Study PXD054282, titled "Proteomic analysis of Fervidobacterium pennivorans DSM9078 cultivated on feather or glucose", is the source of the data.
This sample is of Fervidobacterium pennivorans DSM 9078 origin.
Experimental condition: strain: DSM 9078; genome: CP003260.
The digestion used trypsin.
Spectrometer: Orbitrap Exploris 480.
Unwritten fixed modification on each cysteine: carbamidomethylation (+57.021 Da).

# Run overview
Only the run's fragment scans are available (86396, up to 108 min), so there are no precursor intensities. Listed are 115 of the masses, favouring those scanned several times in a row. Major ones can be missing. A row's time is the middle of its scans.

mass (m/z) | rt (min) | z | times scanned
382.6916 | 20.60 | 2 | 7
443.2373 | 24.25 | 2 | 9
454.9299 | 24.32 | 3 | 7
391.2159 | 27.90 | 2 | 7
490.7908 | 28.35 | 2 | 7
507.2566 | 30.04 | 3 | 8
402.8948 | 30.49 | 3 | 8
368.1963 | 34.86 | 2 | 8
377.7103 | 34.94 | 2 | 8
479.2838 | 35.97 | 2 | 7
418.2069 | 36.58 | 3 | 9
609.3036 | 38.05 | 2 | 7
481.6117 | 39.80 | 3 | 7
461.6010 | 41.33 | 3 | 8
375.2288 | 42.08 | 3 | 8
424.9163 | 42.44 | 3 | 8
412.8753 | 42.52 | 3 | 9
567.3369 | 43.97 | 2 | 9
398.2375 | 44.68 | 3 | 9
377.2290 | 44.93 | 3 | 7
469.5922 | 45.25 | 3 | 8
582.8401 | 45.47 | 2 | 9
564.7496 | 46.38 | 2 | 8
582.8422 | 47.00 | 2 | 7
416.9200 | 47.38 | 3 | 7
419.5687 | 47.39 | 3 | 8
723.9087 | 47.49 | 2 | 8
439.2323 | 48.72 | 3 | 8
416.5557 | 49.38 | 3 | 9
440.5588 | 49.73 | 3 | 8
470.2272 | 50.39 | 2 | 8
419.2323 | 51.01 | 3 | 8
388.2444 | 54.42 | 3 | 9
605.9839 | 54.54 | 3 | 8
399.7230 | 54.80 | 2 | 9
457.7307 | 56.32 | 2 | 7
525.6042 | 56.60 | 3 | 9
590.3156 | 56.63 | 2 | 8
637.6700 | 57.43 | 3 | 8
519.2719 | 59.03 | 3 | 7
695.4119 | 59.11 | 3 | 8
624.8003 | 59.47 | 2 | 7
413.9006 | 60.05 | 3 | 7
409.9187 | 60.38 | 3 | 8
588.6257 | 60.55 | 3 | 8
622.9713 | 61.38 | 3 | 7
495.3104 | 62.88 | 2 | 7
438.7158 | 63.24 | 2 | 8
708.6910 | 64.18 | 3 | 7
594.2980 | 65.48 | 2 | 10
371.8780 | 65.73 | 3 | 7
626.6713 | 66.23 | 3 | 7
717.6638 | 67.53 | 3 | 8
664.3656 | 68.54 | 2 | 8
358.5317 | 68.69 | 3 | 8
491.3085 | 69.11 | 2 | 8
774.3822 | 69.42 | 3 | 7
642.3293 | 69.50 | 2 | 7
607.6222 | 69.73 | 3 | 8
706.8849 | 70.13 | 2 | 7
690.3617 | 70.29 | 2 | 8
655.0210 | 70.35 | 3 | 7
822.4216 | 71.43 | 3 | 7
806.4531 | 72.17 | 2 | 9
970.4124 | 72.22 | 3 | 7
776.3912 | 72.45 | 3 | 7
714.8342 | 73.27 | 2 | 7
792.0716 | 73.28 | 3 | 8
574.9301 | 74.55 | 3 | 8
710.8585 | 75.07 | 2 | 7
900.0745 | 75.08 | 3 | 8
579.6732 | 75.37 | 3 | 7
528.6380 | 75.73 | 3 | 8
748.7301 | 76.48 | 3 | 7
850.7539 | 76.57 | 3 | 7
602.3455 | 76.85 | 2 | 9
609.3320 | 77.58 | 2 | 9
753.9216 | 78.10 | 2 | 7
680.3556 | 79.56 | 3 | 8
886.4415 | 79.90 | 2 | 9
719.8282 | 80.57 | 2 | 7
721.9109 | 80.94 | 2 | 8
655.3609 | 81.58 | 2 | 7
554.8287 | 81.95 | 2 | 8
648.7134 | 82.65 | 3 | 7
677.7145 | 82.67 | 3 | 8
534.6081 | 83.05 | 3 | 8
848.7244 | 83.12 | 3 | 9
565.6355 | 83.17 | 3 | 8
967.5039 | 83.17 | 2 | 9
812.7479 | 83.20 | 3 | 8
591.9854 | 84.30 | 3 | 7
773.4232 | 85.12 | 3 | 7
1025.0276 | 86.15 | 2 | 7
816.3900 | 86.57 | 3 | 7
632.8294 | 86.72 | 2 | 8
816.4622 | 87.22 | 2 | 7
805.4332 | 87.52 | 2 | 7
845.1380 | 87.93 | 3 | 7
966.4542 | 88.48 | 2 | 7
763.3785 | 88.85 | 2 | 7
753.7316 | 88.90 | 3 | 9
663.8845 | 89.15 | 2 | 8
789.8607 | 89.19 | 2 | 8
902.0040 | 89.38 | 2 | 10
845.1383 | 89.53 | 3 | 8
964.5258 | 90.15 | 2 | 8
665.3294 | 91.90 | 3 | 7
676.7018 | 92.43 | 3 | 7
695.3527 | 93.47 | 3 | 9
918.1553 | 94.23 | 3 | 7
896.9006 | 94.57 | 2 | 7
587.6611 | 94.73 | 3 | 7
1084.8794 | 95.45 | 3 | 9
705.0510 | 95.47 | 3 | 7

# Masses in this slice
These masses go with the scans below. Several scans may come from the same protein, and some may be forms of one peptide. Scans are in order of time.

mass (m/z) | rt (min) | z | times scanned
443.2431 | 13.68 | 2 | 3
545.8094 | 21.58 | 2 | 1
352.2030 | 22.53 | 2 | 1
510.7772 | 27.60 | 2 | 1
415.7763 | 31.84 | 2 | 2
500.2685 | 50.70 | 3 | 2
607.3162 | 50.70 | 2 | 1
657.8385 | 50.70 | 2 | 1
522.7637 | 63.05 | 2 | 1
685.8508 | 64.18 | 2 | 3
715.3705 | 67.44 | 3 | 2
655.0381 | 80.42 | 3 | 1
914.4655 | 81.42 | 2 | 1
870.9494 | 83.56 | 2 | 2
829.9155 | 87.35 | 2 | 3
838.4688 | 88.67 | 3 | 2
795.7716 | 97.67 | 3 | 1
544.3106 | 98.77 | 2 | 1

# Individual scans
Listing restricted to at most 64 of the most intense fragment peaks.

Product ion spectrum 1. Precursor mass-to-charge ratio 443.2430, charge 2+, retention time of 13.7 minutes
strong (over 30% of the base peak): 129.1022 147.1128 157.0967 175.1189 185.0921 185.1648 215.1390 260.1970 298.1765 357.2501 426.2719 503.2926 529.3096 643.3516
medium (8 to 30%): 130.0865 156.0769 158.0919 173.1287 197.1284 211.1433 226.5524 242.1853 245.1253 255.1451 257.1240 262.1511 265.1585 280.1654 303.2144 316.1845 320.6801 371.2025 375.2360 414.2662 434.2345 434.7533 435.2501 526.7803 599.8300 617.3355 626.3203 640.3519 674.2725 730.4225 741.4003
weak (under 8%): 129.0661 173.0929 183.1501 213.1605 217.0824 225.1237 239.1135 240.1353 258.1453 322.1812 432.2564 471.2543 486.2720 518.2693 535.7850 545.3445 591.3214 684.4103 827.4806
Peak annotations:
175.1189 → y(1)
303.2144 → y(2)
432.2564 → y(3)
529.3096 → y(4)
265.1585 → y(4)^2+
643.3516 → y(5)
322.1812 → y(5)^2+
158.0919 → y(1)-17
626.3203 → y(5)-17
225.1237 → b(2)-18
215.1390 → a(2)
434.2345 → precursor-18^2+
Best candidate: EINPEKR
Probability correct: 0.85
Other contenders: something unlisted - 0.15
Protein: (E)-4-hydroxy-3-methyl-but-2-enyl pyrophosphate reductase (Ferpe_1885, H9UEJ1)
Probable co-eluting peptide: KKESITHQISR/3 at m/z 442.92, with y(2) 262.1511, y(3) 375.2360, y(4) 503.2926, y(5) 640.3519, y(6) 741.4003

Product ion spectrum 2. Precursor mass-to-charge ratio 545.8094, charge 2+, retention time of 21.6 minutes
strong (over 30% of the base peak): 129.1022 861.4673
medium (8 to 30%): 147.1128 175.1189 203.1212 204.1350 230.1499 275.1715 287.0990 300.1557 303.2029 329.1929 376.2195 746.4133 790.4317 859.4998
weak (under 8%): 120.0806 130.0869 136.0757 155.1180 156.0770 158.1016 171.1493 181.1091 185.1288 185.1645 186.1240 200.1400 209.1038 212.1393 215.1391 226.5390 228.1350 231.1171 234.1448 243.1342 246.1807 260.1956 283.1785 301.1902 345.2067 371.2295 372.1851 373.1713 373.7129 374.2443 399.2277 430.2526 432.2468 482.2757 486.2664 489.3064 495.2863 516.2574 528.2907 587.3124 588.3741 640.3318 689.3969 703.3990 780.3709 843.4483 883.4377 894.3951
Peak annotations:
147.1128 → y(1)
204.1350 → y(2)
275.1715 → y(3)
376.2195 → y(4)
489.3064 → y(5)
588.3741 → y(6)
703.3990 → y(7)
790.4317 → y(8)
861.4673 → y(9)
495.2863 → y(10)^2+
230.1499 → b(2)
301.1902 → b(3)
129.1022 → y(1)-18
130.0869 → y(1)-17
186.1240 → y(2)-18
212.1393 → b(2)-18
283.1785 → b(3)-18
373.1713 → internal ASDV
Best candidate: TKASDVLTAGK
Probability correct: 0.99
Protein: (E)-4-hydroxy-3-methyl-but-2-enyl pyrophosphate reductase (Ferpe_1885, H9UEJ1)

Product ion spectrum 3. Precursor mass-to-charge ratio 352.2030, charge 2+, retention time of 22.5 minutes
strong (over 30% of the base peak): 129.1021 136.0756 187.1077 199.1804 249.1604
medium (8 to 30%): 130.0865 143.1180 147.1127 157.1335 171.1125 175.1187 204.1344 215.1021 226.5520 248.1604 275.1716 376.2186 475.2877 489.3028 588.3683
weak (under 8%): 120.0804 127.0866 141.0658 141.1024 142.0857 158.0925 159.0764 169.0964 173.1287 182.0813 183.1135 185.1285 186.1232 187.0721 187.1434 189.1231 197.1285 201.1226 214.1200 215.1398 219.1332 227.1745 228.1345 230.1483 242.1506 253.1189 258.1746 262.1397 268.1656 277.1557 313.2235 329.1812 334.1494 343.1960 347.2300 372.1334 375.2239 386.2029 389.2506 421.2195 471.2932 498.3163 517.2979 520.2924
Against scan 2, the neutral mass is about 387.21 Da lighter. The peaks in common include scan 2's y(1), y(2), y(3), y(4), y(5) and y(6).
Peak annotations:
147.1127 → y(1)
204.1344 → y(2)
275.1716 → y(3)
376.2186 → y(4)
489.3028 → y(5)
588.3683 → y(6)
215.1021 → b(2)
129.1021 → y(1)-18
130.0865 → y(1)-17
186.1232 → y(2)-18
471.2932 → y(5)-18
187.1077 → a(2)
343.1960 → precursor-18^2+
Best candidate: DVLTAGK
Probability correct: 0.99
Protein: (E)-4-hydroxy-3-methyl-but-2-enyl pyrophosphate reductase (Ferpe_1885, H9UEJ1)

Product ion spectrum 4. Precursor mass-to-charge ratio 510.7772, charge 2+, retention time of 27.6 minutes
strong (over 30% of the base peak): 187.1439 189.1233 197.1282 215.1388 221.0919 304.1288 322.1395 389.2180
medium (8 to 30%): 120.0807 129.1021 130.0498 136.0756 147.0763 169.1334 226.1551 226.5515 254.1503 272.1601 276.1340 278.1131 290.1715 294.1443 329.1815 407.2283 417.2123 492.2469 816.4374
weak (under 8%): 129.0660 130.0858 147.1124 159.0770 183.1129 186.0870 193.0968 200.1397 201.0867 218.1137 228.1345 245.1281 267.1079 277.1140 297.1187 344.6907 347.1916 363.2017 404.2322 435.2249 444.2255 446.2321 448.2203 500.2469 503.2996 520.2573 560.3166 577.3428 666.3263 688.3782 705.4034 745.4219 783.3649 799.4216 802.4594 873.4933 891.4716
Peak annotations:
404.2322 → b(3)
503.2996 → b(4)
560.3166 → b(5)
688.3782 → b(6)
344.6907 → b(6)^2+
816.4374 → b(7)
500.2469 → y(5)-18
799.4216 → b(7)-17
120.0807 → imm F
Best candidate: KFQVGQQVS
Probability correct: 0.55
Other contenders: something unlisted - 0.45
Protein: (E)-4-hydroxy-3-methyl-but-2-enyl pyrophosphate reductase (Ferpe_1885, H9UEJ1), if the peptide is right

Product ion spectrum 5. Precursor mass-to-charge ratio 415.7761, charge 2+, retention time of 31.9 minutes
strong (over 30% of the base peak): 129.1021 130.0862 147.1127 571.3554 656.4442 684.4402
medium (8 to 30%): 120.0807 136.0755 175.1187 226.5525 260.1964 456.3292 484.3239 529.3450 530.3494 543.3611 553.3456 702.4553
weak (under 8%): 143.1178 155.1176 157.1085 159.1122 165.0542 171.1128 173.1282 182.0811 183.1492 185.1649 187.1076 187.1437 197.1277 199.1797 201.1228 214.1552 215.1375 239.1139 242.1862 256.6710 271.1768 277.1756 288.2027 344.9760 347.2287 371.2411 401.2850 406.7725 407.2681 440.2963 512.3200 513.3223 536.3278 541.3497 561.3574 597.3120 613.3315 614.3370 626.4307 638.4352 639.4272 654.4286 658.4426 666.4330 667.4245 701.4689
Peak annotations:
147.1127 → y(1)
260.1964 → y(2)
347.2287 → y(3)
561.3574 → y(5)
371.2411 → b(3)
484.3239 → b(4)
571.3554 → b(5)
684.4402 → b(6)
129.1021 → y(1)-18
130.0862 → y(1)-17
242.1862 → y(2)-18
553.3456 → b(5)-18
277.1756 → b(5)-18^2+
666.4330 → b(6)-18
456.3292 → a(4)
543.3611 → a(5)
656.4442 → a(6)
406.7725 → precursor-18^2+
173.1282 → internal LS-28
187.1437 → internal IT-28
197.1277 → internal IT-18
201.1228 → internal LS
215.1375 → internal IT
Best candidate: RITLSLK
Probability correct: 0.99
Protein: (E)-4-hydroxy-3-methyl-but-2-enyl pyrophosphate reductase (Ferpe_1885, H9UEJ1)

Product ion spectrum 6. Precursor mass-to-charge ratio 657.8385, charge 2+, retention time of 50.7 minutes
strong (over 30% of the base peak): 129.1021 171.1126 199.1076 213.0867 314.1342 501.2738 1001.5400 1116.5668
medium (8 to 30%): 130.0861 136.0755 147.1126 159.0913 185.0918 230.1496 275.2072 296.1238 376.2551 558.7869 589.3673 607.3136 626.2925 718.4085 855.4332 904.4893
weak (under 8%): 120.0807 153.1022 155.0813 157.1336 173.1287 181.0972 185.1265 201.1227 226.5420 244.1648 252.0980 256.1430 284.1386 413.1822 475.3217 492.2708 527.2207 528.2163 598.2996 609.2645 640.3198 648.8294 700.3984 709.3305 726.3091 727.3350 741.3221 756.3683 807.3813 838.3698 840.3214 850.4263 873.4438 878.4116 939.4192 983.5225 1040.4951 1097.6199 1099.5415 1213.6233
Peak annotations:
147.1126 → y(1)
275.2072 → y(2)
376.2551 → y(3)
475.3217 → y(4)
589.3673 → y(5)
718.4085 → y(6)
904.4893 → y(7)
1001.5400 → y(8)
501.2738 → y(8)^2+
1116.5668 → y(9)
558.7869 → y(9)^2+
1213.6233 → y(10)
607.3136 → y(10)^2+
199.1076 → b(2)
314.1342 → b(3)
726.3091 → b(6)
939.4192 → b(8)
129.1021 → y(1)-18
130.0861 → y(1)-17
700.3984 → y(6)-18
983.5225 → y(8)-18
492.2708 → y(8)-18^2+
1099.5415 → y(9)-17
181.0972 → b(2)-18
296.1238 → b(3)-18
171.1126 → a(2)
648.8294 → precursor-18^2+
173.1287 → internal VT-28
185.0918 → internal PD-28
201.1227 → internal VT
213.0867 → internal PD
230.1496 → internal TK
256.1430 → internal PW-28
284.1386 → internal PW
413.1822 → internal PWE
527.2207 → internal PWEN
626.2925 → internal PWENV
727.3350 → internal PWENVT
159.0913 → imm W
Best candidate: TPDPWENVTKK
Probability correct: 0.99
Protein: (E)-4-hydroxy-3-methyl-but-2-enyl pyrophosphate reductase (Ferpe_1885, H9UEJ1)

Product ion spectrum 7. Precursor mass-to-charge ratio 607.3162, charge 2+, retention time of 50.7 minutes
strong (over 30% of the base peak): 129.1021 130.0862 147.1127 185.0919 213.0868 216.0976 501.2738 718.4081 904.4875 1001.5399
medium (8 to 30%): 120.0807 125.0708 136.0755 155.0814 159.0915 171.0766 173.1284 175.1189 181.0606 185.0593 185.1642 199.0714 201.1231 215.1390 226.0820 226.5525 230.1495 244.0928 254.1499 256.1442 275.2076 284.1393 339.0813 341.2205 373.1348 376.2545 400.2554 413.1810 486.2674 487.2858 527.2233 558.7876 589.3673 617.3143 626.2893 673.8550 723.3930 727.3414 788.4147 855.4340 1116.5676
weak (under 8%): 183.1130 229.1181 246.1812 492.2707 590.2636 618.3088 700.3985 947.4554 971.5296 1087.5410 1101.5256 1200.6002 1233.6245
Relative to scan 6, this peptide measures about 101.04 Da lighter. Shared peaks include that scan's y(3), y(5), y(6), y(7), y(8), y(8)^2+, y(9) and y(9)^2+. Moved by the same mass: scan 6's b(3) to 213.0868 (b(2) here).
Peak annotations:
147.1127 → y(1)
275.2076 → y(2)
376.2545 → y(3)
589.3673 → y(5)
718.4081 → y(6)
904.4875 → y(7)
1001.5399 → y(8)
501.2738 → y(8)^2+
1116.5676 → y(9)
558.7876 → y(9)^2+
213.0868 → b(2)
129.1021 → y(1)-18
130.0862 → y(1)-17
700.3985 → y(6)-18
492.2707 → y(8)-18^2+
185.0919 → a(2)
173.1284 → internal VT-28
183.1130 → internal VT-18
201.1231 → internal VT
216.0976 → internal EN-28
226.0820 → internal EN-18
230.1495 → internal TK
244.0928 → internal EN
256.1442 → internal PW-28
284.1393 → internal PW
413.1810 → internal PWE
527.2233 → internal PWEN
626.2893 → internal PWENV
727.3414 → internal PWENVT
159.0915 → imm W
Best candidate: PDPWENVTKK
Probability correct: 0.99
Protein: (E)-4-hydroxy-3-methyl-but-2-enyl pyrophosphate reductase (Ferpe_1885, H9UEJ1)

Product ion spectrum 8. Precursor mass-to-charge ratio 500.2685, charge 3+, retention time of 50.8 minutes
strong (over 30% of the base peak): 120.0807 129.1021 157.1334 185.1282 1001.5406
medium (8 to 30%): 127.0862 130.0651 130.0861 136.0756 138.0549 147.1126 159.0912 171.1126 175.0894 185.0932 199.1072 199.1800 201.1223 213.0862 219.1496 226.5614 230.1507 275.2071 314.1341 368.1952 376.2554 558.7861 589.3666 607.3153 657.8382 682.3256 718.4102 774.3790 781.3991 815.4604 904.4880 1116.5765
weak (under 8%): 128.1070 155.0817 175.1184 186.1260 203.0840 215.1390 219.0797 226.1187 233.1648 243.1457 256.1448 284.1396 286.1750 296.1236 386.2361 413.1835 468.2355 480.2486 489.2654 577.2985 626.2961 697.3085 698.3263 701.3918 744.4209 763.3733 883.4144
Relative to scan 6, the neutral mass is about 184.12 Da heavier. The peaks in common include that scan's y(3), y(5), y(6), y(7), y(8), y(9), y(9)^2+ and y(10)^2+.
Peak annotations:
147.1126 → y(1)
275.2071 → y(2)
376.2554 → y(3)
589.3666 → y(5)
718.4102 → y(6)
904.4880 → y(7)
1001.5406 → y(8)
1116.5765 → y(9)
558.7861 → y(9)^2+
607.3153 → y(10)^2+
657.8382 → y(11)^2+
185.1282 → b(2)
286.1750 → b(3)
129.1021 → y(1)-18
130.0861 → y(1)-17
480.2486 → b(5)-18
577.2985 → b(6)-18
763.3733 → b(7)-18
157.1334 → a(2)
171.1126 → internal TP-28
185.0932 → internal PD-28
199.1072 → internal TP
201.1223 → internal VT
213.0862 → internal PD
215.1390 → internal LT
230.1507 → internal TK
256.1448 → internal PW-28
284.1396 → internal PW
296.1236 → internal TPD-18
314.1341 → internal TPD
413.1835 → internal PWE
626.2961 → internal PWENV
159.0912 → imm W
Best candidate: ALTPDPWENVTKK
Probability correct: 0.99
Protein: (E)-4-hydroxy-3-methyl-but-2-enyl pyrophosphate reductase (Ferpe_1885, H9UEJ1)

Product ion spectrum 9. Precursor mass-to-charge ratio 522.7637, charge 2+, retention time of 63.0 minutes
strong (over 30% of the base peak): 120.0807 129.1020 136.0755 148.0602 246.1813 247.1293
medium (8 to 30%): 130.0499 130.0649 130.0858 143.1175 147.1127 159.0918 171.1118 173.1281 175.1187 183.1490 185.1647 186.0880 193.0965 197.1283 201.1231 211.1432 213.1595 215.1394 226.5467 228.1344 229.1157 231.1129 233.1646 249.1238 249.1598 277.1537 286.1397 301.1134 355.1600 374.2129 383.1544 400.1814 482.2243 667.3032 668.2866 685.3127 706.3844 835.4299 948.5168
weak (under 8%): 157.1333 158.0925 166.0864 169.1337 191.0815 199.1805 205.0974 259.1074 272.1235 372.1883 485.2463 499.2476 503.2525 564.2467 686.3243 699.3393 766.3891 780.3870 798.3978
Peak annotations:
148.0602 → y(1)
247.1293 → y(2)
186.0880 → b(2)
301.1134 → b(3)
400.1814 → b(4)
499.2476 → b(5)
685.3127 → b(7)
798.3978 → b(8)
130.0499 → y(1)-18
229.1157 → y(2)-18
383.1544 → b(4)-17
482.2243 → b(5)-17
667.3032 → b(7)-18
668.2866 → b(7)-17
780.3870 → b(8)-18
158.0925 → a(2)
372.1883 → a(4)
272.1235 → internal GDV
286.1397 → internal VEG
Best candidate: QGDVVEGIVE
Probability correct: 0.99
Protein: (E)-4-hydroxy-3-methyl-but-2-enyl pyrophosphate reductase (Ferpe_1885, H9UEJ1)

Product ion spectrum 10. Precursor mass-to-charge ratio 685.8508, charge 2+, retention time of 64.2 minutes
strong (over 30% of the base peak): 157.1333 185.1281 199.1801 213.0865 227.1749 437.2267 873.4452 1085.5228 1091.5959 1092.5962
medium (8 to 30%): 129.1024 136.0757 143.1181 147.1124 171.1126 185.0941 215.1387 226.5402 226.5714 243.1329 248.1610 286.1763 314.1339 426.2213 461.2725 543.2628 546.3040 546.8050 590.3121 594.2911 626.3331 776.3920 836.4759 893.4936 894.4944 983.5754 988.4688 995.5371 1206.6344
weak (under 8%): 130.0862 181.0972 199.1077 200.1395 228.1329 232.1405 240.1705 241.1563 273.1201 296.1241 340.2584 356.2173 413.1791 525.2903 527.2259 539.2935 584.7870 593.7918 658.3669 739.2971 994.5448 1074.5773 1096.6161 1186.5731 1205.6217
Compared with scan 8, this peptide measures about 128.10 Da lighter. Shared peaks include that scan's b(2), b(3) and y(1). Shifted by that mass: that scan's y(3) to 248.1610 (y(2) here), y(5) to 461.2725 (y(4) here), y(6) to 590.3121 (y(5) here), y(7) to 776.3920 (y(6) here), y(8) to 873.4452 (y(7) here).
Peak annotations:
147.1124 → y(1)
248.1610 → y(2)
461.2725 → y(4)
590.3121 → y(5)
776.3920 → y(6)
873.4452 → y(7)
437.2267 → y(7)^2+
988.4688 → y(8)
1085.5228 → y(9)
543.2628 → y(9)^2+
1186.5731 → y(10)
593.7918 → y(10)^2+
185.1281 → b(2)
286.1763 → b(3)
129.1024 → y(1)-18
130.0862 → y(1)-17
584.7870 → y(10)-18^2+
157.1333 → a(2)
171.1126 → internal TP-28
181.0972 → internal TP-18
199.1077 → internal TP
213.0865 → internal PD
215.1387 → internal LT
296.1241 → internal TPD-18
314.1339 → internal TPD
413.1791 → internal PWE
527.2259 → internal PWEN
594.2911 → y(10)^2+ 13C
Best candidate: ALTPDPWENVTK
Probability correct: 0.99
Protein: (E)-4-hydroxy-3-methyl-but-2-enyl pyrophosphate reductase (Ferpe_1885, H9UEJ1)
Probable co-eluting peptide: ILLEYGSANPTGPLTVGHGR/3 at m/z 684.70, with b(2) 227.1749, y(2) 232.1405, b(3) 340.2584, y(4) 426.2213, y(5) 525.2903, y(6) 626.3331, y(8) 836.4759, y(9) 893.4936, y(10) 994.5448, y(11) 1091.5959

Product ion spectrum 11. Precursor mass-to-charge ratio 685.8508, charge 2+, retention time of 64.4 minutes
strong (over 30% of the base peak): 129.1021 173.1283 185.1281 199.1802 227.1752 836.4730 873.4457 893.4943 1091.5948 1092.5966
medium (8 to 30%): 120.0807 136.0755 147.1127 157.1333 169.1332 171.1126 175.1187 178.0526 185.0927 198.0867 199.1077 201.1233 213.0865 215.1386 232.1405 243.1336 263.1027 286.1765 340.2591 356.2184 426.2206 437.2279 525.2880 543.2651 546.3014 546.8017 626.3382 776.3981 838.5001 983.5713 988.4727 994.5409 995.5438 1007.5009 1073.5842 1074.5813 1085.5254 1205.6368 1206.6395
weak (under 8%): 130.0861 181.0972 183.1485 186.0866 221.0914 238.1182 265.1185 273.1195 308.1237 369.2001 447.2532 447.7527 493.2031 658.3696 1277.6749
The same precursor as scan 10 and at about the same time. Recurring here: scan 10's b(3), y(1), y(6), y(7), y(7)^2+, y(8), y(9) and y(9)^2+.
Peak annotations:
147.1127 → y(1)
776.3981 → y(6)
873.4457 → y(7)
437.2279 → y(7)^2+
988.4727 → y(8)
1085.5254 → y(9)
543.2651 → y(9)^2+
185.1281 → b(2)
286.1765 → b(3)
129.1021 → y(1)-18
130.0861 → y(1)-17
157.1333 → a(2)
Best candidate: ALTPDPWENVTK
Probability correct: 0.99
Protein: (E)-4-hydroxy-3-methyl-but-2-enyl pyrophosphate reductase (Ferpe_1885, H9UEJ1)
Probable co-eluting peptide: ILLEYGSANPTGPLTVGHGR/3 at m/z 684.70, with y(1) 175.1187, b(2) 227.1752, y(2) 232.1405, b(3) 340.2591, y(3) 369.2001, y(4) 426.2206, y(5) 525.2880, y(6) 626.3382, y(8) 836.4730, y(9) 893.4943, y(10) 994.5409, y(11) 1091.5948, y(12) 1205.6368

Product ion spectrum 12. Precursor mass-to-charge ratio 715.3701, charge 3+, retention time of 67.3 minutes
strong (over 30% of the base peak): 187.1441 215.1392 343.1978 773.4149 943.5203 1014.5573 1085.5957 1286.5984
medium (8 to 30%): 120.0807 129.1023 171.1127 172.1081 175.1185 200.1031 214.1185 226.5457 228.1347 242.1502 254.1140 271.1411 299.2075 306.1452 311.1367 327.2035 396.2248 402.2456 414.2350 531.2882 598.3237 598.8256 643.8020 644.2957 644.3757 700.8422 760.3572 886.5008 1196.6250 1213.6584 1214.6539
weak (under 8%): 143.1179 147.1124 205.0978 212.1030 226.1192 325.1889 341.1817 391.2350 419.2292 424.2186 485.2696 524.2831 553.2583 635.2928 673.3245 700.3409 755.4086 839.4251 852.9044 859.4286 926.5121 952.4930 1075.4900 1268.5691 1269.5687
Peak annotations:
147.1124 → y(1)
673.3245 → y(6)
760.3572 → y(7)
859.4286 → y(8)
1075.4900 → y(10)
1286.5984 → y(12)
643.8020 → y(12)^2+
700.3409 → y(13)^2+
852.9044 → y(16)^2+
171.1127 → b(2)
228.1347 → b(3)
327.2035 → b(4)
129.1023 → y(1)-18
1268.5691 → y(12)-18
1269.5687 → y(12)-17
635.2928 → y(12)-17^2+
143.1179 → a(2)
299.2075 → a(4)
120.0807 → imm F
700.8422 → y(13)^2+ 13C
Best candidate: IGGVLTGFLPNSEVSHNSSTK
Probability correct: 0.99
Protein: (E)-4-hydroxy-3-methyl-but-2-enyl pyrophosphate reductase (Ferpe_1885, H9UEJ1)
Probable co-eluting peptide: TLQAAGLEIENIR/2 at m/z 714.40, with y(1) 175.1185, b(2) 215.1392, b(3) 343.1978, y(3) 402.2456, b(4) 414.2350, b(5) 485.2696, y(4) 531.2882, y(5) 644.3757, y(6) 773.4149, y(7) 886.5008, y(8) 943.5203, y(9) 1014.5573, y(10) 1085.5957, y(11) 1213.6584

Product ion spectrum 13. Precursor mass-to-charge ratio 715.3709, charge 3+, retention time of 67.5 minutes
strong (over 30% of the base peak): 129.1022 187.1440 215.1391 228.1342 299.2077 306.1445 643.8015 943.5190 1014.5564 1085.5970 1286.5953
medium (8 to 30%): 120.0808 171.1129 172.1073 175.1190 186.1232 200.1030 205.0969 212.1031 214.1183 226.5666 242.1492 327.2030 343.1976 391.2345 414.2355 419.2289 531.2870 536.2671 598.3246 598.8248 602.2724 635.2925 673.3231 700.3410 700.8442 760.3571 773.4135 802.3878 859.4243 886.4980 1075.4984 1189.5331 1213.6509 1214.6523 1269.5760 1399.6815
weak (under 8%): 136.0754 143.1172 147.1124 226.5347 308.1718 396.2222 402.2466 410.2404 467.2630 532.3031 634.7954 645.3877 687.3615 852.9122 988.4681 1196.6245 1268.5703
Same precursor as scan 12 and at about the same time. The peaks in common include that scan's y(6), y(7), y(8), y(10), y(12), y(12)^2+, y(13)^2+ and y(16)^2+.
Peak annotations:
147.1124 → y(1)
536.2671 → y(5)
673.3231 → y(6)
760.3571 → y(7)
859.4243 → y(8)
988.4681 → y(9)
1075.4984 → y(10)
1189.5331 → y(11)
1286.5953 → y(12)
643.8015 → y(12)^2+
1399.6815 → y(13)
700.3410 → y(13)^2+
802.3878 → y(15)^2+
852.9122 → y(16)^2+
171.1129 → b(2)
228.1342 → b(3)
327.2030 → b(4)
129.1022 → y(1)-18
1269.5760 → y(12)-17
634.7954 → y(12)-18^2+
635.2925 → y(12)-17^2+
143.1172 → a(2)
299.2077 → a(4)
214.1183 → internal GGV
306.1445 → internal TGF
419.2289 → internal LTGF
120.0808 → imm F
700.8442 → y(13)^2+ 13C
Best candidate: IGGVLTGFLPNSEVSHNSSTK
Probability correct: 0.99
Protein: (E)-4-hydroxy-3-methyl-but-2-enyl pyrophosphate reductase (Ferpe_1885, H9UEJ1)
Probable co-eluting peptide: TLQAAGLEIENIR/2 at m/z 714.40, with y(1) 175.1190, b(2) 215.1391, b(3) 343.1976, y(3) 402.2466, b(4) 414.2355, y(4) 531.2870, y(6) 773.4135, y(7) 886.4980, y(8) 943.5190, y(9) 1014.5564, y(10) 1085.5970, y(11) 1213.6509

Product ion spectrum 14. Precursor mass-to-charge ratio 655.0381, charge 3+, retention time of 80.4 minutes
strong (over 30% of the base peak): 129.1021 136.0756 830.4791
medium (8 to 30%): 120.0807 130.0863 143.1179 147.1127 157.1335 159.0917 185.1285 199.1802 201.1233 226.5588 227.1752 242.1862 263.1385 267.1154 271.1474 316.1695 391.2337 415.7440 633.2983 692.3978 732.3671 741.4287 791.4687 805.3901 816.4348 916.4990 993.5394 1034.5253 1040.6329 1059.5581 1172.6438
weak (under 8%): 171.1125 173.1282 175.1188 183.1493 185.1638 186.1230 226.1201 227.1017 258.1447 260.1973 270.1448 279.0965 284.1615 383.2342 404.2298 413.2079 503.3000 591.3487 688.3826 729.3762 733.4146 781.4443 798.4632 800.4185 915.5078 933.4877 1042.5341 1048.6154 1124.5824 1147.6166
Peak annotations:
263.1385 → y(2)
391.2337 → y(3)
591.3487 → y(5)
692.3978 → y(6)
791.4687 → y(7)
1048.6154 → y(10)
404.2298 → b(3)
503.3000 → b(4)
688.3826 → b(6)
816.4348 → b(7)
915.5078 → b(8)
1059.5581 → b(10)
1172.6438 → b(11)
1042.5341 → b(10)-17
258.1447 → internal SGI
120.0807 → imm F
Best candidate: KFQVGQQVSGIVTSIKPF
Probability correct: 0.99
Protein: (E)-4-hydroxy-3-methyl-but-2-enyl pyrophosphate reductase (Ferpe_1885, H9UEJ1)

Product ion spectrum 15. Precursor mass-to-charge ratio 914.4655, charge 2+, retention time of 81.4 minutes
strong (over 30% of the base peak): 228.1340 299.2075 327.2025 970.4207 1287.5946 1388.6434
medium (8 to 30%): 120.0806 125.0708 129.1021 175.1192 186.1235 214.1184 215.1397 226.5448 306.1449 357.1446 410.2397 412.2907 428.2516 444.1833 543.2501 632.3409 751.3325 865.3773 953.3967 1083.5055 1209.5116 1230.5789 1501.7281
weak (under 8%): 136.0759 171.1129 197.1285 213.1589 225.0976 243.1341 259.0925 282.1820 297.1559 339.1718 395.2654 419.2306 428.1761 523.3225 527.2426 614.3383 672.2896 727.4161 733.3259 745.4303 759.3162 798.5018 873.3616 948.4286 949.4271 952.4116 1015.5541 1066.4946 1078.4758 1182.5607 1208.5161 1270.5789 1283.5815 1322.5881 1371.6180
Relative to scan 12, the neutral mass is about 316.17 Da lighter. Recurring here: scan 12's b(2), b(3) and b(4). Moved by the same mass: that scan's y(7) to 444.1833 (y(4) here), y(8) to 543.2501 (y(5) here), y(12) to 970.4207 (y(9) here).
Peak annotations:
444.1833 → y(4)
543.2501 → y(5)
672.2896 → y(6)
873.3616 → y(8)
970.4207 → y(9)
1083.5055 → y(10)
1230.5789 → y(11)
1287.5946 → y(12)
1388.6434 → y(13)
1501.7281 → y(14)
171.1129 → b(2)
228.1340 → b(3)
327.2025 → b(4)
745.4303 → b(8)
952.4116 → y(9)-18
953.3967 → y(9)-17
1270.5789 → y(12)-17
1371.6180 → y(13)-17
523.3225 → b(6)-18
727.4161 → b(8)-18
299.2075 → a(4)
197.1285 → internal LT-18
213.1589 → internal VL
214.1184 → internal GGV
215.1397 → internal LT
225.0976 → internal SH
306.1449 → internal TGF
419.2306 → internal LTGF
428.1761 → internal PNSE
527.2426 → internal PNSEV
120.0806 → imm F
Best candidate: IGGVLTGFLPNSEVSHNS
Probability correct: 0.99
Protein: (E)-4-hydroxy-3-methyl-but-2-enyl pyrophosphate reductase (Ferpe_1885, H9UEJ1)

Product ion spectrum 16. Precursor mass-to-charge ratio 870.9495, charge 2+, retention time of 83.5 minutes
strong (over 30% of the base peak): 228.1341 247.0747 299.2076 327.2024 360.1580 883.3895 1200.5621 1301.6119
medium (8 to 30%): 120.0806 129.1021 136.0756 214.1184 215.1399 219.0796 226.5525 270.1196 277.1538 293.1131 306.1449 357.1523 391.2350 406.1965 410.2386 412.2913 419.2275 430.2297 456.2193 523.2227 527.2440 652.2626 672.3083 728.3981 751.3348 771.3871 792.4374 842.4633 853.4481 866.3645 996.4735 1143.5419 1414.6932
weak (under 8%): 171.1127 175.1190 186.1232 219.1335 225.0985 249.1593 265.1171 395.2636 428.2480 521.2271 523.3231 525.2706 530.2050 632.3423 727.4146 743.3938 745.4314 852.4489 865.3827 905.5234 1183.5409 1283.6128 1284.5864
Against scan 15, the neutral mass is about 87.03 Da lighter. Recurring here: that scan's b(2), b(3) and b(4). Shifted by that mass: scan 15's y(4) to 357.1523 (y(3) here), y(5) to 456.2193 (y(4) here), y(9) to 883.3895 (y(8) here), y(10) to 996.4735 (y(9) here), y(11) to 1143.5419 (y(10) here).
Peak annotations:
270.1196 → y(2)
357.1523 → y(3)
456.2193 → y(4)
883.3895 → y(8)
996.4735 → y(9)
1143.5419 → y(10)
1200.5621 → y(11)
1301.6119 → y(12)
1414.6932 → y(13)
171.1127 → b(2)
228.1341 → b(3)
327.2024 → b(4)
865.3827 → y(8)-18
866.3645 → y(8)-17
1183.5409 → y(11)-17
1284.5864 → y(12)-17
523.3231 → b(6)-18
727.4146 → b(8)-18
299.2076 → a(4)
214.1184 → internal GGV
215.1399 → internal LT
225.0985 → internal SH
306.1449 → internal TGF
419.2275 → internal LTGF
527.2440 → internal PNSEV
120.0806 → imm F
Best candidate: IGGVLTGFLPNSEVSHN
Probability correct: 0.99
Protein: (E)-4-hydroxy-3-methyl-but-2-enyl pyrophosphate reductase (Ferpe_1885, H9UEJ1)

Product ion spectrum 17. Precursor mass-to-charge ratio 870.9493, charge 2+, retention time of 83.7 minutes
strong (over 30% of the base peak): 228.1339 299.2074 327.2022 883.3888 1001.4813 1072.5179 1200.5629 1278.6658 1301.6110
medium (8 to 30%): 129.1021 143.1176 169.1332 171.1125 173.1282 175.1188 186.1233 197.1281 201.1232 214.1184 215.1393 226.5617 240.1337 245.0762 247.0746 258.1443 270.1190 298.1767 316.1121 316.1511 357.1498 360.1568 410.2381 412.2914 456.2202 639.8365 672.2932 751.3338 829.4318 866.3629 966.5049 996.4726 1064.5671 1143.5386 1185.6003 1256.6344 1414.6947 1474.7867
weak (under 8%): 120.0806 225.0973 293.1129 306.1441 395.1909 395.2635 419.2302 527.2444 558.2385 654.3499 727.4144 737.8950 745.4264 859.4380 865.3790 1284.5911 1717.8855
Same precursor as scan 16 and at about the same time. The peaks in common include scan 16's y(3), y(4), y(8), y(9), y(10), y(11), y(12) and y(13).
Peak annotations:
270.1190 → y(2)
357.1498 → y(3)
456.2202 → y(4)
672.2932 → y(6)
883.3888 → y(8)
996.4726 → y(9)
1143.5386 → y(10)
1200.5629 → y(11)
1301.6110 → y(12)
1414.6947 → y(13)
171.1125 → b(2)
228.1339 → b(3)
327.2022 → b(4)
745.4264 → b(8)
865.3790 → y(8)-18
866.3629 → y(8)-17
1284.5911 → y(12)-17
727.4144 → b(8)-18
143.1176 → a(2)
299.2074 → a(4)
197.1281 → internal LT-18
214.1184 → internal GGV
215.1393 → internal LT
225.0973 → internal SH
306.1441 → internal TGF
316.1511 → internal SEV
419.2302 → internal LTGF
527.2444 → internal PNSEV
120.0806 → imm F
Best candidate: IGGVLTGFLPNSEVSHN
Probability correct: 0.99
Protein: (E)-4-hydroxy-3-methyl-but-2-enyl pyrophosphate reductase (Ferpe_1885, H9UEJ1)

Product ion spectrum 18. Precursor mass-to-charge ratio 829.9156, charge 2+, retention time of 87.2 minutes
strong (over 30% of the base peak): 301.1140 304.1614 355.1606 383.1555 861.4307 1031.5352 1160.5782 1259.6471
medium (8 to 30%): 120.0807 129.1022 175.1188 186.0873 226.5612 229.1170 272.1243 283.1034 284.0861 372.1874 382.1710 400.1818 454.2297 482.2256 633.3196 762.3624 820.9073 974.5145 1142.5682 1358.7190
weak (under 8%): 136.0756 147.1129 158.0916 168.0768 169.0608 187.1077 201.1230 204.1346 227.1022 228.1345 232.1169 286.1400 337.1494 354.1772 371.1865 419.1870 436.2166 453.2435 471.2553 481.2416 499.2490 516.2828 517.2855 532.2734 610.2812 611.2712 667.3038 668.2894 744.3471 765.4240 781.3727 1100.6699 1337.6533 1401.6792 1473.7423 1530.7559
Compared with scan 9, the neutral mass is about 614.30 Da heavier. The peaks in common include scan 9's b(2), b(3), b(4) and b(5). Shifted by that mass: scan 9's y(1) to 762.3624 (y(6) here), y(2) to 861.4307 (y(7) here).
Peak annotations:
175.1188 → y(1)
304.1614 → y(2)
419.1870 → y(3)
532.2734 → y(4)
633.3196 → y(5)
762.3624 → y(6)
861.4307 → y(7)
974.5145 → y(8)
1031.5352 → y(9)
1160.5782 → y(10)
1259.6471 → y(11)
1358.7190 → y(12)
1473.7423 → y(13)
1530.7559 → y(14)
186.0873 → b(2)
301.1140 → b(3)
400.1818 → b(4)
499.2490 → b(5)
744.3471 → y(6)-18
1142.5682 → y(10)-18
168.0768 → b(2)-18
169.0608 → b(2)-17
283.1034 → b(3)-18
284.0861 → b(3)-17
382.1710 → b(4)-18
383.1555 → b(4)-17
481.2416 → b(5)-18
482.2256 → b(5)-17
610.2812 → b(6)-18
611.2712 → b(6)-17
667.3038 → b(7)-18
668.2894 → b(7)-17
781.3727 → b(8)-17
1337.6533 → b(13)-18
158.0916 → a(2)
372.1874 → a(4)
471.2553 → a(5)
820.9073 → precursor-18^2+
201.1230 → internal VE-28
229.1170 → internal VE
272.1243 → internal GDV
286.1400 → internal VEG
Best candidate: QGDVVEGIVETIDER
Probability correct: 0.99
Protein: (E)-4-hydroxy-3-methyl-but-2-enyl pyrophosphate reductase (Ferpe_1885, H9UEJ1)

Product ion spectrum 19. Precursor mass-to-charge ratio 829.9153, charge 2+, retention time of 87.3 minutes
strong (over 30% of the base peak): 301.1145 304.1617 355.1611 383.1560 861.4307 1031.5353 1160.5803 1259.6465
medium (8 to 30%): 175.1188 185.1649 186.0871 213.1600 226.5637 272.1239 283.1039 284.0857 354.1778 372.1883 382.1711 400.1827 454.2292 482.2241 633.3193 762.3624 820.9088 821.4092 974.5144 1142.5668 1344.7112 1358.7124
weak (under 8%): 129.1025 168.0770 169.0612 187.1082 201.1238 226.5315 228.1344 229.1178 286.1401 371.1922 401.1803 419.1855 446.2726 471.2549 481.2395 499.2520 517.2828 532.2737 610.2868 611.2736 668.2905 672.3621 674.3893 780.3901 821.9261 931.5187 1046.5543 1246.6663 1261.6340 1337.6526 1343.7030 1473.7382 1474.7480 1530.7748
Same precursor as scan 18 and at about the same time. The peaks in common include that scan's y(7), y(8), y(9), y(10), y(11), y(12), y(13) and y(14).
Peak annotations:
175.1188 → y(1)
304.1617 → y(2)
419.1855 → y(3)
532.2737 → y(4)
633.3193 → y(5)
762.3624 → y(6)
861.4307 → y(7)
974.5144 → y(8)
1031.5353 → y(9)
1160.5803 → y(10)
1259.6465 → y(11)
1358.7124 → y(12)
1473.7382 → y(13)
1530.7748 → y(14)
186.0871 → b(2)
301.1145 → b(3)
400.1827 → b(4)
499.2520 → b(5)
401.1803 → y(3)-18
1142.5668 → y(10)-18
168.0770 → b(2)-18
169.0612 → b(2)-17
283.1039 → b(3)-18
284.0857 → b(3)-17
382.1711 → b(4)-18
383.1560 → b(4)-17
481.2395 → b(5)-18
482.2241 → b(5)-17
610.2868 → b(6)-18
668.2905 → b(7)-17
780.3901 → b(8)-18
1337.6526 → b(13)-18
372.1883 → a(4)
471.2549 → a(5)
820.9088 → precursor-18^2+
821.4092 → precursor-17^2+
185.1649 → internal IV-28
201.1238 → internal VE-28
213.1600 → internal IV
229.1178 → internal VE
272.1239 → internal GDV
286.1401 → internal VEG
371.1922 → internal GDVV
1474.7480 → y(13) 13C
Best candidate: QGDVVEGIVETIDER
Probability correct: 0.99
Protein: (E)-4-hydroxy-3-methyl-but-2-enyl pyrophosphate reductase (Ferpe_1885, H9UEJ1)

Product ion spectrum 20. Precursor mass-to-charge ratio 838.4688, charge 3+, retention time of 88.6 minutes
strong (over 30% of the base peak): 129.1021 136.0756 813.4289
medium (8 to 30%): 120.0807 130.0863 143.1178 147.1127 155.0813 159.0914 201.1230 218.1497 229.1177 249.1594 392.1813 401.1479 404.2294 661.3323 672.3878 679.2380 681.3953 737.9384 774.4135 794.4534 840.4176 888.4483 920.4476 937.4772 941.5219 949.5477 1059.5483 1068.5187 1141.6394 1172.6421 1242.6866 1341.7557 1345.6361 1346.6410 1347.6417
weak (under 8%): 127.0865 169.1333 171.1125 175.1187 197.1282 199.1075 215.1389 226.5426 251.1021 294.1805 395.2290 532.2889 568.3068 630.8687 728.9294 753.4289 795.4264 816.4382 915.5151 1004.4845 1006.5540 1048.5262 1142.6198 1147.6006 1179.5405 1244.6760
Relative to scan 14, the neutral mass is about 550.29 Da heavier. Shared peaks include scan 14's b(3), b(7), b(10) and b(11). Shifted by that mass: scan 14's y(2) to 813.4289 (y(7) here), y(3) to 941.5219 (y(8) here), y(5) to 1141.6394 (y(10) here), y(6) to 1242.6866 (y(11) here), y(7) to 1341.7557 (y(12) here).
Peak annotations:
147.1127 → y(1)
218.1497 → y(2)
813.4289 → y(7)
941.5219 → y(8)
1141.6394 → y(10)
1242.6866 → y(11)
1341.7557 → y(12)
404.2294 → b(3)
816.4382 → b(7)
1059.5483 → b(10)
1172.6421 → b(11)
129.1021 → y(1)-18
130.0863 → y(1)-17
201.1230 → y(2)-17
120.0807 → imm F
Best candidate: KFQVGQQVSGIVTSIKPFGFFAK
Probability correct: 0.99
Protein: (E)-4-hydroxy-3-methyl-but-2-enyl pyrophosphate reductase (Ferpe_1885, H9UEJ1)

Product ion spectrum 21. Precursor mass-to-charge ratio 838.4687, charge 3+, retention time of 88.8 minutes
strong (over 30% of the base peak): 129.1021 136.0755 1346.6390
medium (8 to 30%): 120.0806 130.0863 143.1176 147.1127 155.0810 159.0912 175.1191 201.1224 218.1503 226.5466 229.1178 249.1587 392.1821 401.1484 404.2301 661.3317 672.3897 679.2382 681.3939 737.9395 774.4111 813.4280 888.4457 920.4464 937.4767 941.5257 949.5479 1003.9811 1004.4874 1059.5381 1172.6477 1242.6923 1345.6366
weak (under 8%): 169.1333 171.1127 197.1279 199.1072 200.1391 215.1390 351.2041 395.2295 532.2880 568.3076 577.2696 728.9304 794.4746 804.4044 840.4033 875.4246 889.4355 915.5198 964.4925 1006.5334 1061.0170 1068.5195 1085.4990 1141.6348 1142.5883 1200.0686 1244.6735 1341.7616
Same precursor as scan 20 and at about the same time. Recurring here: that scan's b(11), y(1), y(2), y(7), y(8), y(10), y(11) and y(12).
Peak annotations:
147.1127 → y(1)
218.1503 → y(2)
813.4280 → y(7)
941.5257 → y(8)
1141.6348 → y(10)
1242.6923 → y(11)
1341.7616 → y(12)
404.2301 → b(3)
915.5198 → b(8)
1172.6477 → b(11)
129.1021 → y(1)-18
130.0863 → y(1)-17
200.1391 → y(2)-18
201.1224 → y(2)-17
120.0806 → imm F
Best candidate: KFQVGQQVSGIVTSIKPFGFFAK
Probability correct: 0.90
Protein: (E)-4-hydroxy-3-methyl-but-2-enyl pyrophosphate reductase (Ferpe_1885, H9UEJ1)
Probable co-eluting peptide: IDYIEQAGFKPSDLENITWDR/3 at m/z 837.41, with y(1) 175.1191, b(2) 229.1178, b(3) 392.1821, y(4) 577.2696, y(6) 804.4044, y(11) 1345.6366

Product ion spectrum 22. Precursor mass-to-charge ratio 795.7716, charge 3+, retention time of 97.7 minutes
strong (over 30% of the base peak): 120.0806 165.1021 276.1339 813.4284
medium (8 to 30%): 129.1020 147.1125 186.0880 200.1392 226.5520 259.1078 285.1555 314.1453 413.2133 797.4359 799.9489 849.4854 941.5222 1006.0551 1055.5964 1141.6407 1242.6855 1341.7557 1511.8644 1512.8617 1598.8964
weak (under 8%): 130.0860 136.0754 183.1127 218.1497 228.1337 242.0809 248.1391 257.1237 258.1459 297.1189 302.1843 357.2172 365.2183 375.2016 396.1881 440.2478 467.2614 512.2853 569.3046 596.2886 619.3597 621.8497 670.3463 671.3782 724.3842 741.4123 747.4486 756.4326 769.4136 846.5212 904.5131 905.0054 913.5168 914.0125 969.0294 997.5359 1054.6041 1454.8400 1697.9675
Against scan 21, this peptide measures about 128.09 Da lighter. Recurring here: scan 21's y(1), y(2), y(7), y(8), y(10), y(11) and y(12). Moved by the same mass: that scan's b(3) to 276.1339 (b(2) here).
Peak annotations:
147.1125 → y(1)
218.1497 → y(2)
365.2183 → y(3)
183.1127 → y(3)^2+
512.2853 → y(4)
569.3046 → y(5)
285.1555 → y(5)^2+
813.4284 → y(7)
941.5222 → y(8)
1054.6041 → y(9)
1141.6407 → y(10)
1242.6855 → y(11)
621.8497 → y(11)^2+
1341.7557 → y(12)
671.3782 → y(12)^2+
1454.8400 → y(13)
1511.8644 → y(14)
756.4326 → y(14)^2+
1598.8964 → y(15)
799.9489 → y(15)^2+
1697.9675 → y(16)
849.4854 → y(16)^2+
913.5168 → y(17)^2+
1006.0551 → y(19)^2+
1055.5964 → y(20)^2+
276.1339 → b(2)
375.2016 → b(3)
129.1020 → y(1)-18
130.0860 → y(1)-17
200.1392 → y(2)-18
904.5131 → y(17)-18^2+
905.0054 → y(17)-17^2+
969.0294 → y(18)-17^2+
997.5359 → y(19)-17^2+
259.1078 → b(2)-17
248.1391 → a(2)
186.0880 → internal GQ
228.1337 → internal QV
257.1237 → internal QQ
258.1459 → internal SGI
314.1453 → internal GQQ
413.2133 → internal QVGQ
596.2886 → internal PFGFF
120.0806 → imm F
914.0125 → y(17)^2+ 13C
1512.8617 → y(14) 13C
Best candidate: FQVGQQVSGIVTSIKPFGFFAK
Probability correct: 0.99
Protein: (E)-4-hydroxy-3-methyl-but-2-enyl pyrophosphate reductase (Ferpe_1885, H9UEJ1)

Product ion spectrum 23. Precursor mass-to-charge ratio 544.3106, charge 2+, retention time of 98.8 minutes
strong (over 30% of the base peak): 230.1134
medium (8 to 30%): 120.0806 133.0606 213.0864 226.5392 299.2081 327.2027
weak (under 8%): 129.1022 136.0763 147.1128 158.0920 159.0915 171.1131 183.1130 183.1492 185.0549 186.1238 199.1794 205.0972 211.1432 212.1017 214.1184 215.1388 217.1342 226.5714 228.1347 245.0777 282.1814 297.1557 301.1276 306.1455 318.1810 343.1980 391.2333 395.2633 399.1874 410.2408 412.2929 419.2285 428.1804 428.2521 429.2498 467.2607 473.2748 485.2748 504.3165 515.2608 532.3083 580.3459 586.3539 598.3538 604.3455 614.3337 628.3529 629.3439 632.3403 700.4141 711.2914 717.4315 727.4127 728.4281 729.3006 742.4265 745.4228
Compared with scan 17, this peptide measures about 653.28 Da lighter. Recurring here: scan 17's b(2), b(3), b(4) and b(8). Moved by the same mass: that scan's y(8) to 230.1134 (y(2) here), y(9) to 343.1980 (y(3) here).
Peak annotations:
133.0606 → y(1)
230.1134 → y(2)
343.1980 → y(3)
171.1131 → b(2)
228.1347 → b(3)
327.2027 → b(4)
598.3538 → b(7)
745.4228 → b(8)
212.1017 → y(2)-18
213.0864 → y(2)-17
580.3459 → b(7)-18
727.4127 → b(8)-18
299.2081 → a(4)
717.4315 → a(8)
183.1492 → internal LP-28
205.0972 → internal GF
211.1432 → internal LP
214.1184 → internal GGV
215.1388 → internal LT
306.1455 → internal TGF
318.1810 → internal GFL
419.2285 → internal LTGF
120.0806 → imm F
Best candidate: IGGVLTGFLPN
Probability correct: 0.98
Protein: (E)-4-hydroxy-3-methyl-but-2-enyl pyrophosphate reductase (Ferpe_1885, H9UEJ1)

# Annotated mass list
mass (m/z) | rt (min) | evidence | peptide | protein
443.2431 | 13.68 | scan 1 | EINPEKR | (E)-4-hydroxy-3-methyl-but-2-enyl pyrophosphate reductase (H9UEJ1)
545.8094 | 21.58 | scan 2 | TKASDVLTAGK | (E)-4-hydroxy-3-methyl-but-2-enyl pyrophosphate reductase (H9UEJ1)
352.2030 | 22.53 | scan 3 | DVLTAGK | (E)-4-hydroxy-3-methyl-but-2-enyl pyrophosphate reductase (H9UEJ1)
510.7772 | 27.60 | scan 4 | KFQVGQQVS (uncertain) | (E)-4-hydroxy-3-methyl-but-2-enyl pyrophosphate reductase (H9UEJ1), if the peptide is right
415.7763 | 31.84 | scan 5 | RITLSLK | (E)-4-hydroxy-3-methyl-but-2-enyl pyrophosphate reductase (H9UEJ1)
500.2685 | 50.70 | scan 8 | ALTPDPWENVTKK | (E)-4-hydroxy-3-methyl-but-2-enyl pyrophosphate reductase (H9UEJ1)
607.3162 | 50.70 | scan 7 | PDPWENVTKK | (E)-4-hydroxy-3-methyl-but-2-enyl pyrophosphate reductase (H9UEJ1)
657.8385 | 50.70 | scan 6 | TPDPWENVTKK | (E)-4-hydroxy-3-methyl-but-2-enyl pyrophosphate reductase (H9UEJ1)
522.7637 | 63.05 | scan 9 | QGDVVEGIVE | (E)-4-hydroxy-3-methyl-but-2-enyl pyrophosphate reductase (H9UEJ1)
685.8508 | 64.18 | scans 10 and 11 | ALTPDPWENVTK | (E)-4-hydroxy-3-methyl-but-2-enyl pyrophosphate reductase (H9UEJ1)
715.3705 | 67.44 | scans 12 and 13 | IGGVLTGFLPNSEVSHNSSTK | (E)-4-hydroxy-3-methyl-but-2-enyl pyrophosphate reductase (H9UEJ1)
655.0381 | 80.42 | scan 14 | KFQVGQQVSGIVTSIKPF | (E)-4-hydroxy-3-methyl-but-2-enyl pyrophosphate reductase (H9UEJ1)
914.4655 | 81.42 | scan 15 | IGGVLTGFLPNSEVSHNS | (E)-4-hydroxy-3-methyl-but-2-enyl pyrophosphate reductase (H9UEJ1)
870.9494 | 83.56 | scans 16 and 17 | IGGVLTGFLPNSEVSHN | (E)-4-hydroxy-3-methyl-but-2-enyl pyrophosphate reductase (H9UEJ1)
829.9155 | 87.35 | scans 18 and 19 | QGDVVEGIVETIDER | (E)-4-hydroxy-3-methyl-but-2-enyl pyrophosphate reductase (H9UEJ1)
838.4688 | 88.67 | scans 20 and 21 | KFQVGQQVSGIVTSIKPFGFFAK | (E)-4-hydroxy-3-methyl-but-2-enyl pyrophosphate reductase (H9UEJ1)
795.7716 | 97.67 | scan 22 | FQVGQQVSGIVTSIKPFGFFAK | (E)-4-hydroxy-3-methyl-but-2-enyl pyrophosphate reductase (H9UEJ1)
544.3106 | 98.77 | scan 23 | IGGVLTGFLPN | (E)-4-hydroxy-3-methyl-but-2-enyl pyrophosphate reductase (H9UEJ1)

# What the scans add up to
- Scans 1, 2, 3, 5, 6, 7, 8, 9, 10, 11, 12, 13, 14, 15, 16, 17, 18, 19, 20, 21, 22 and 23: 17 peptides of (E)-4-hydroxy-3-methyl-but-2-enyl pyrophosphate reductase (Ferpe_1885, H9UEJ1). These scans cover residues 500-514, 520-549 and 557-605 of its 865 residues. Scan 4 may belong here too.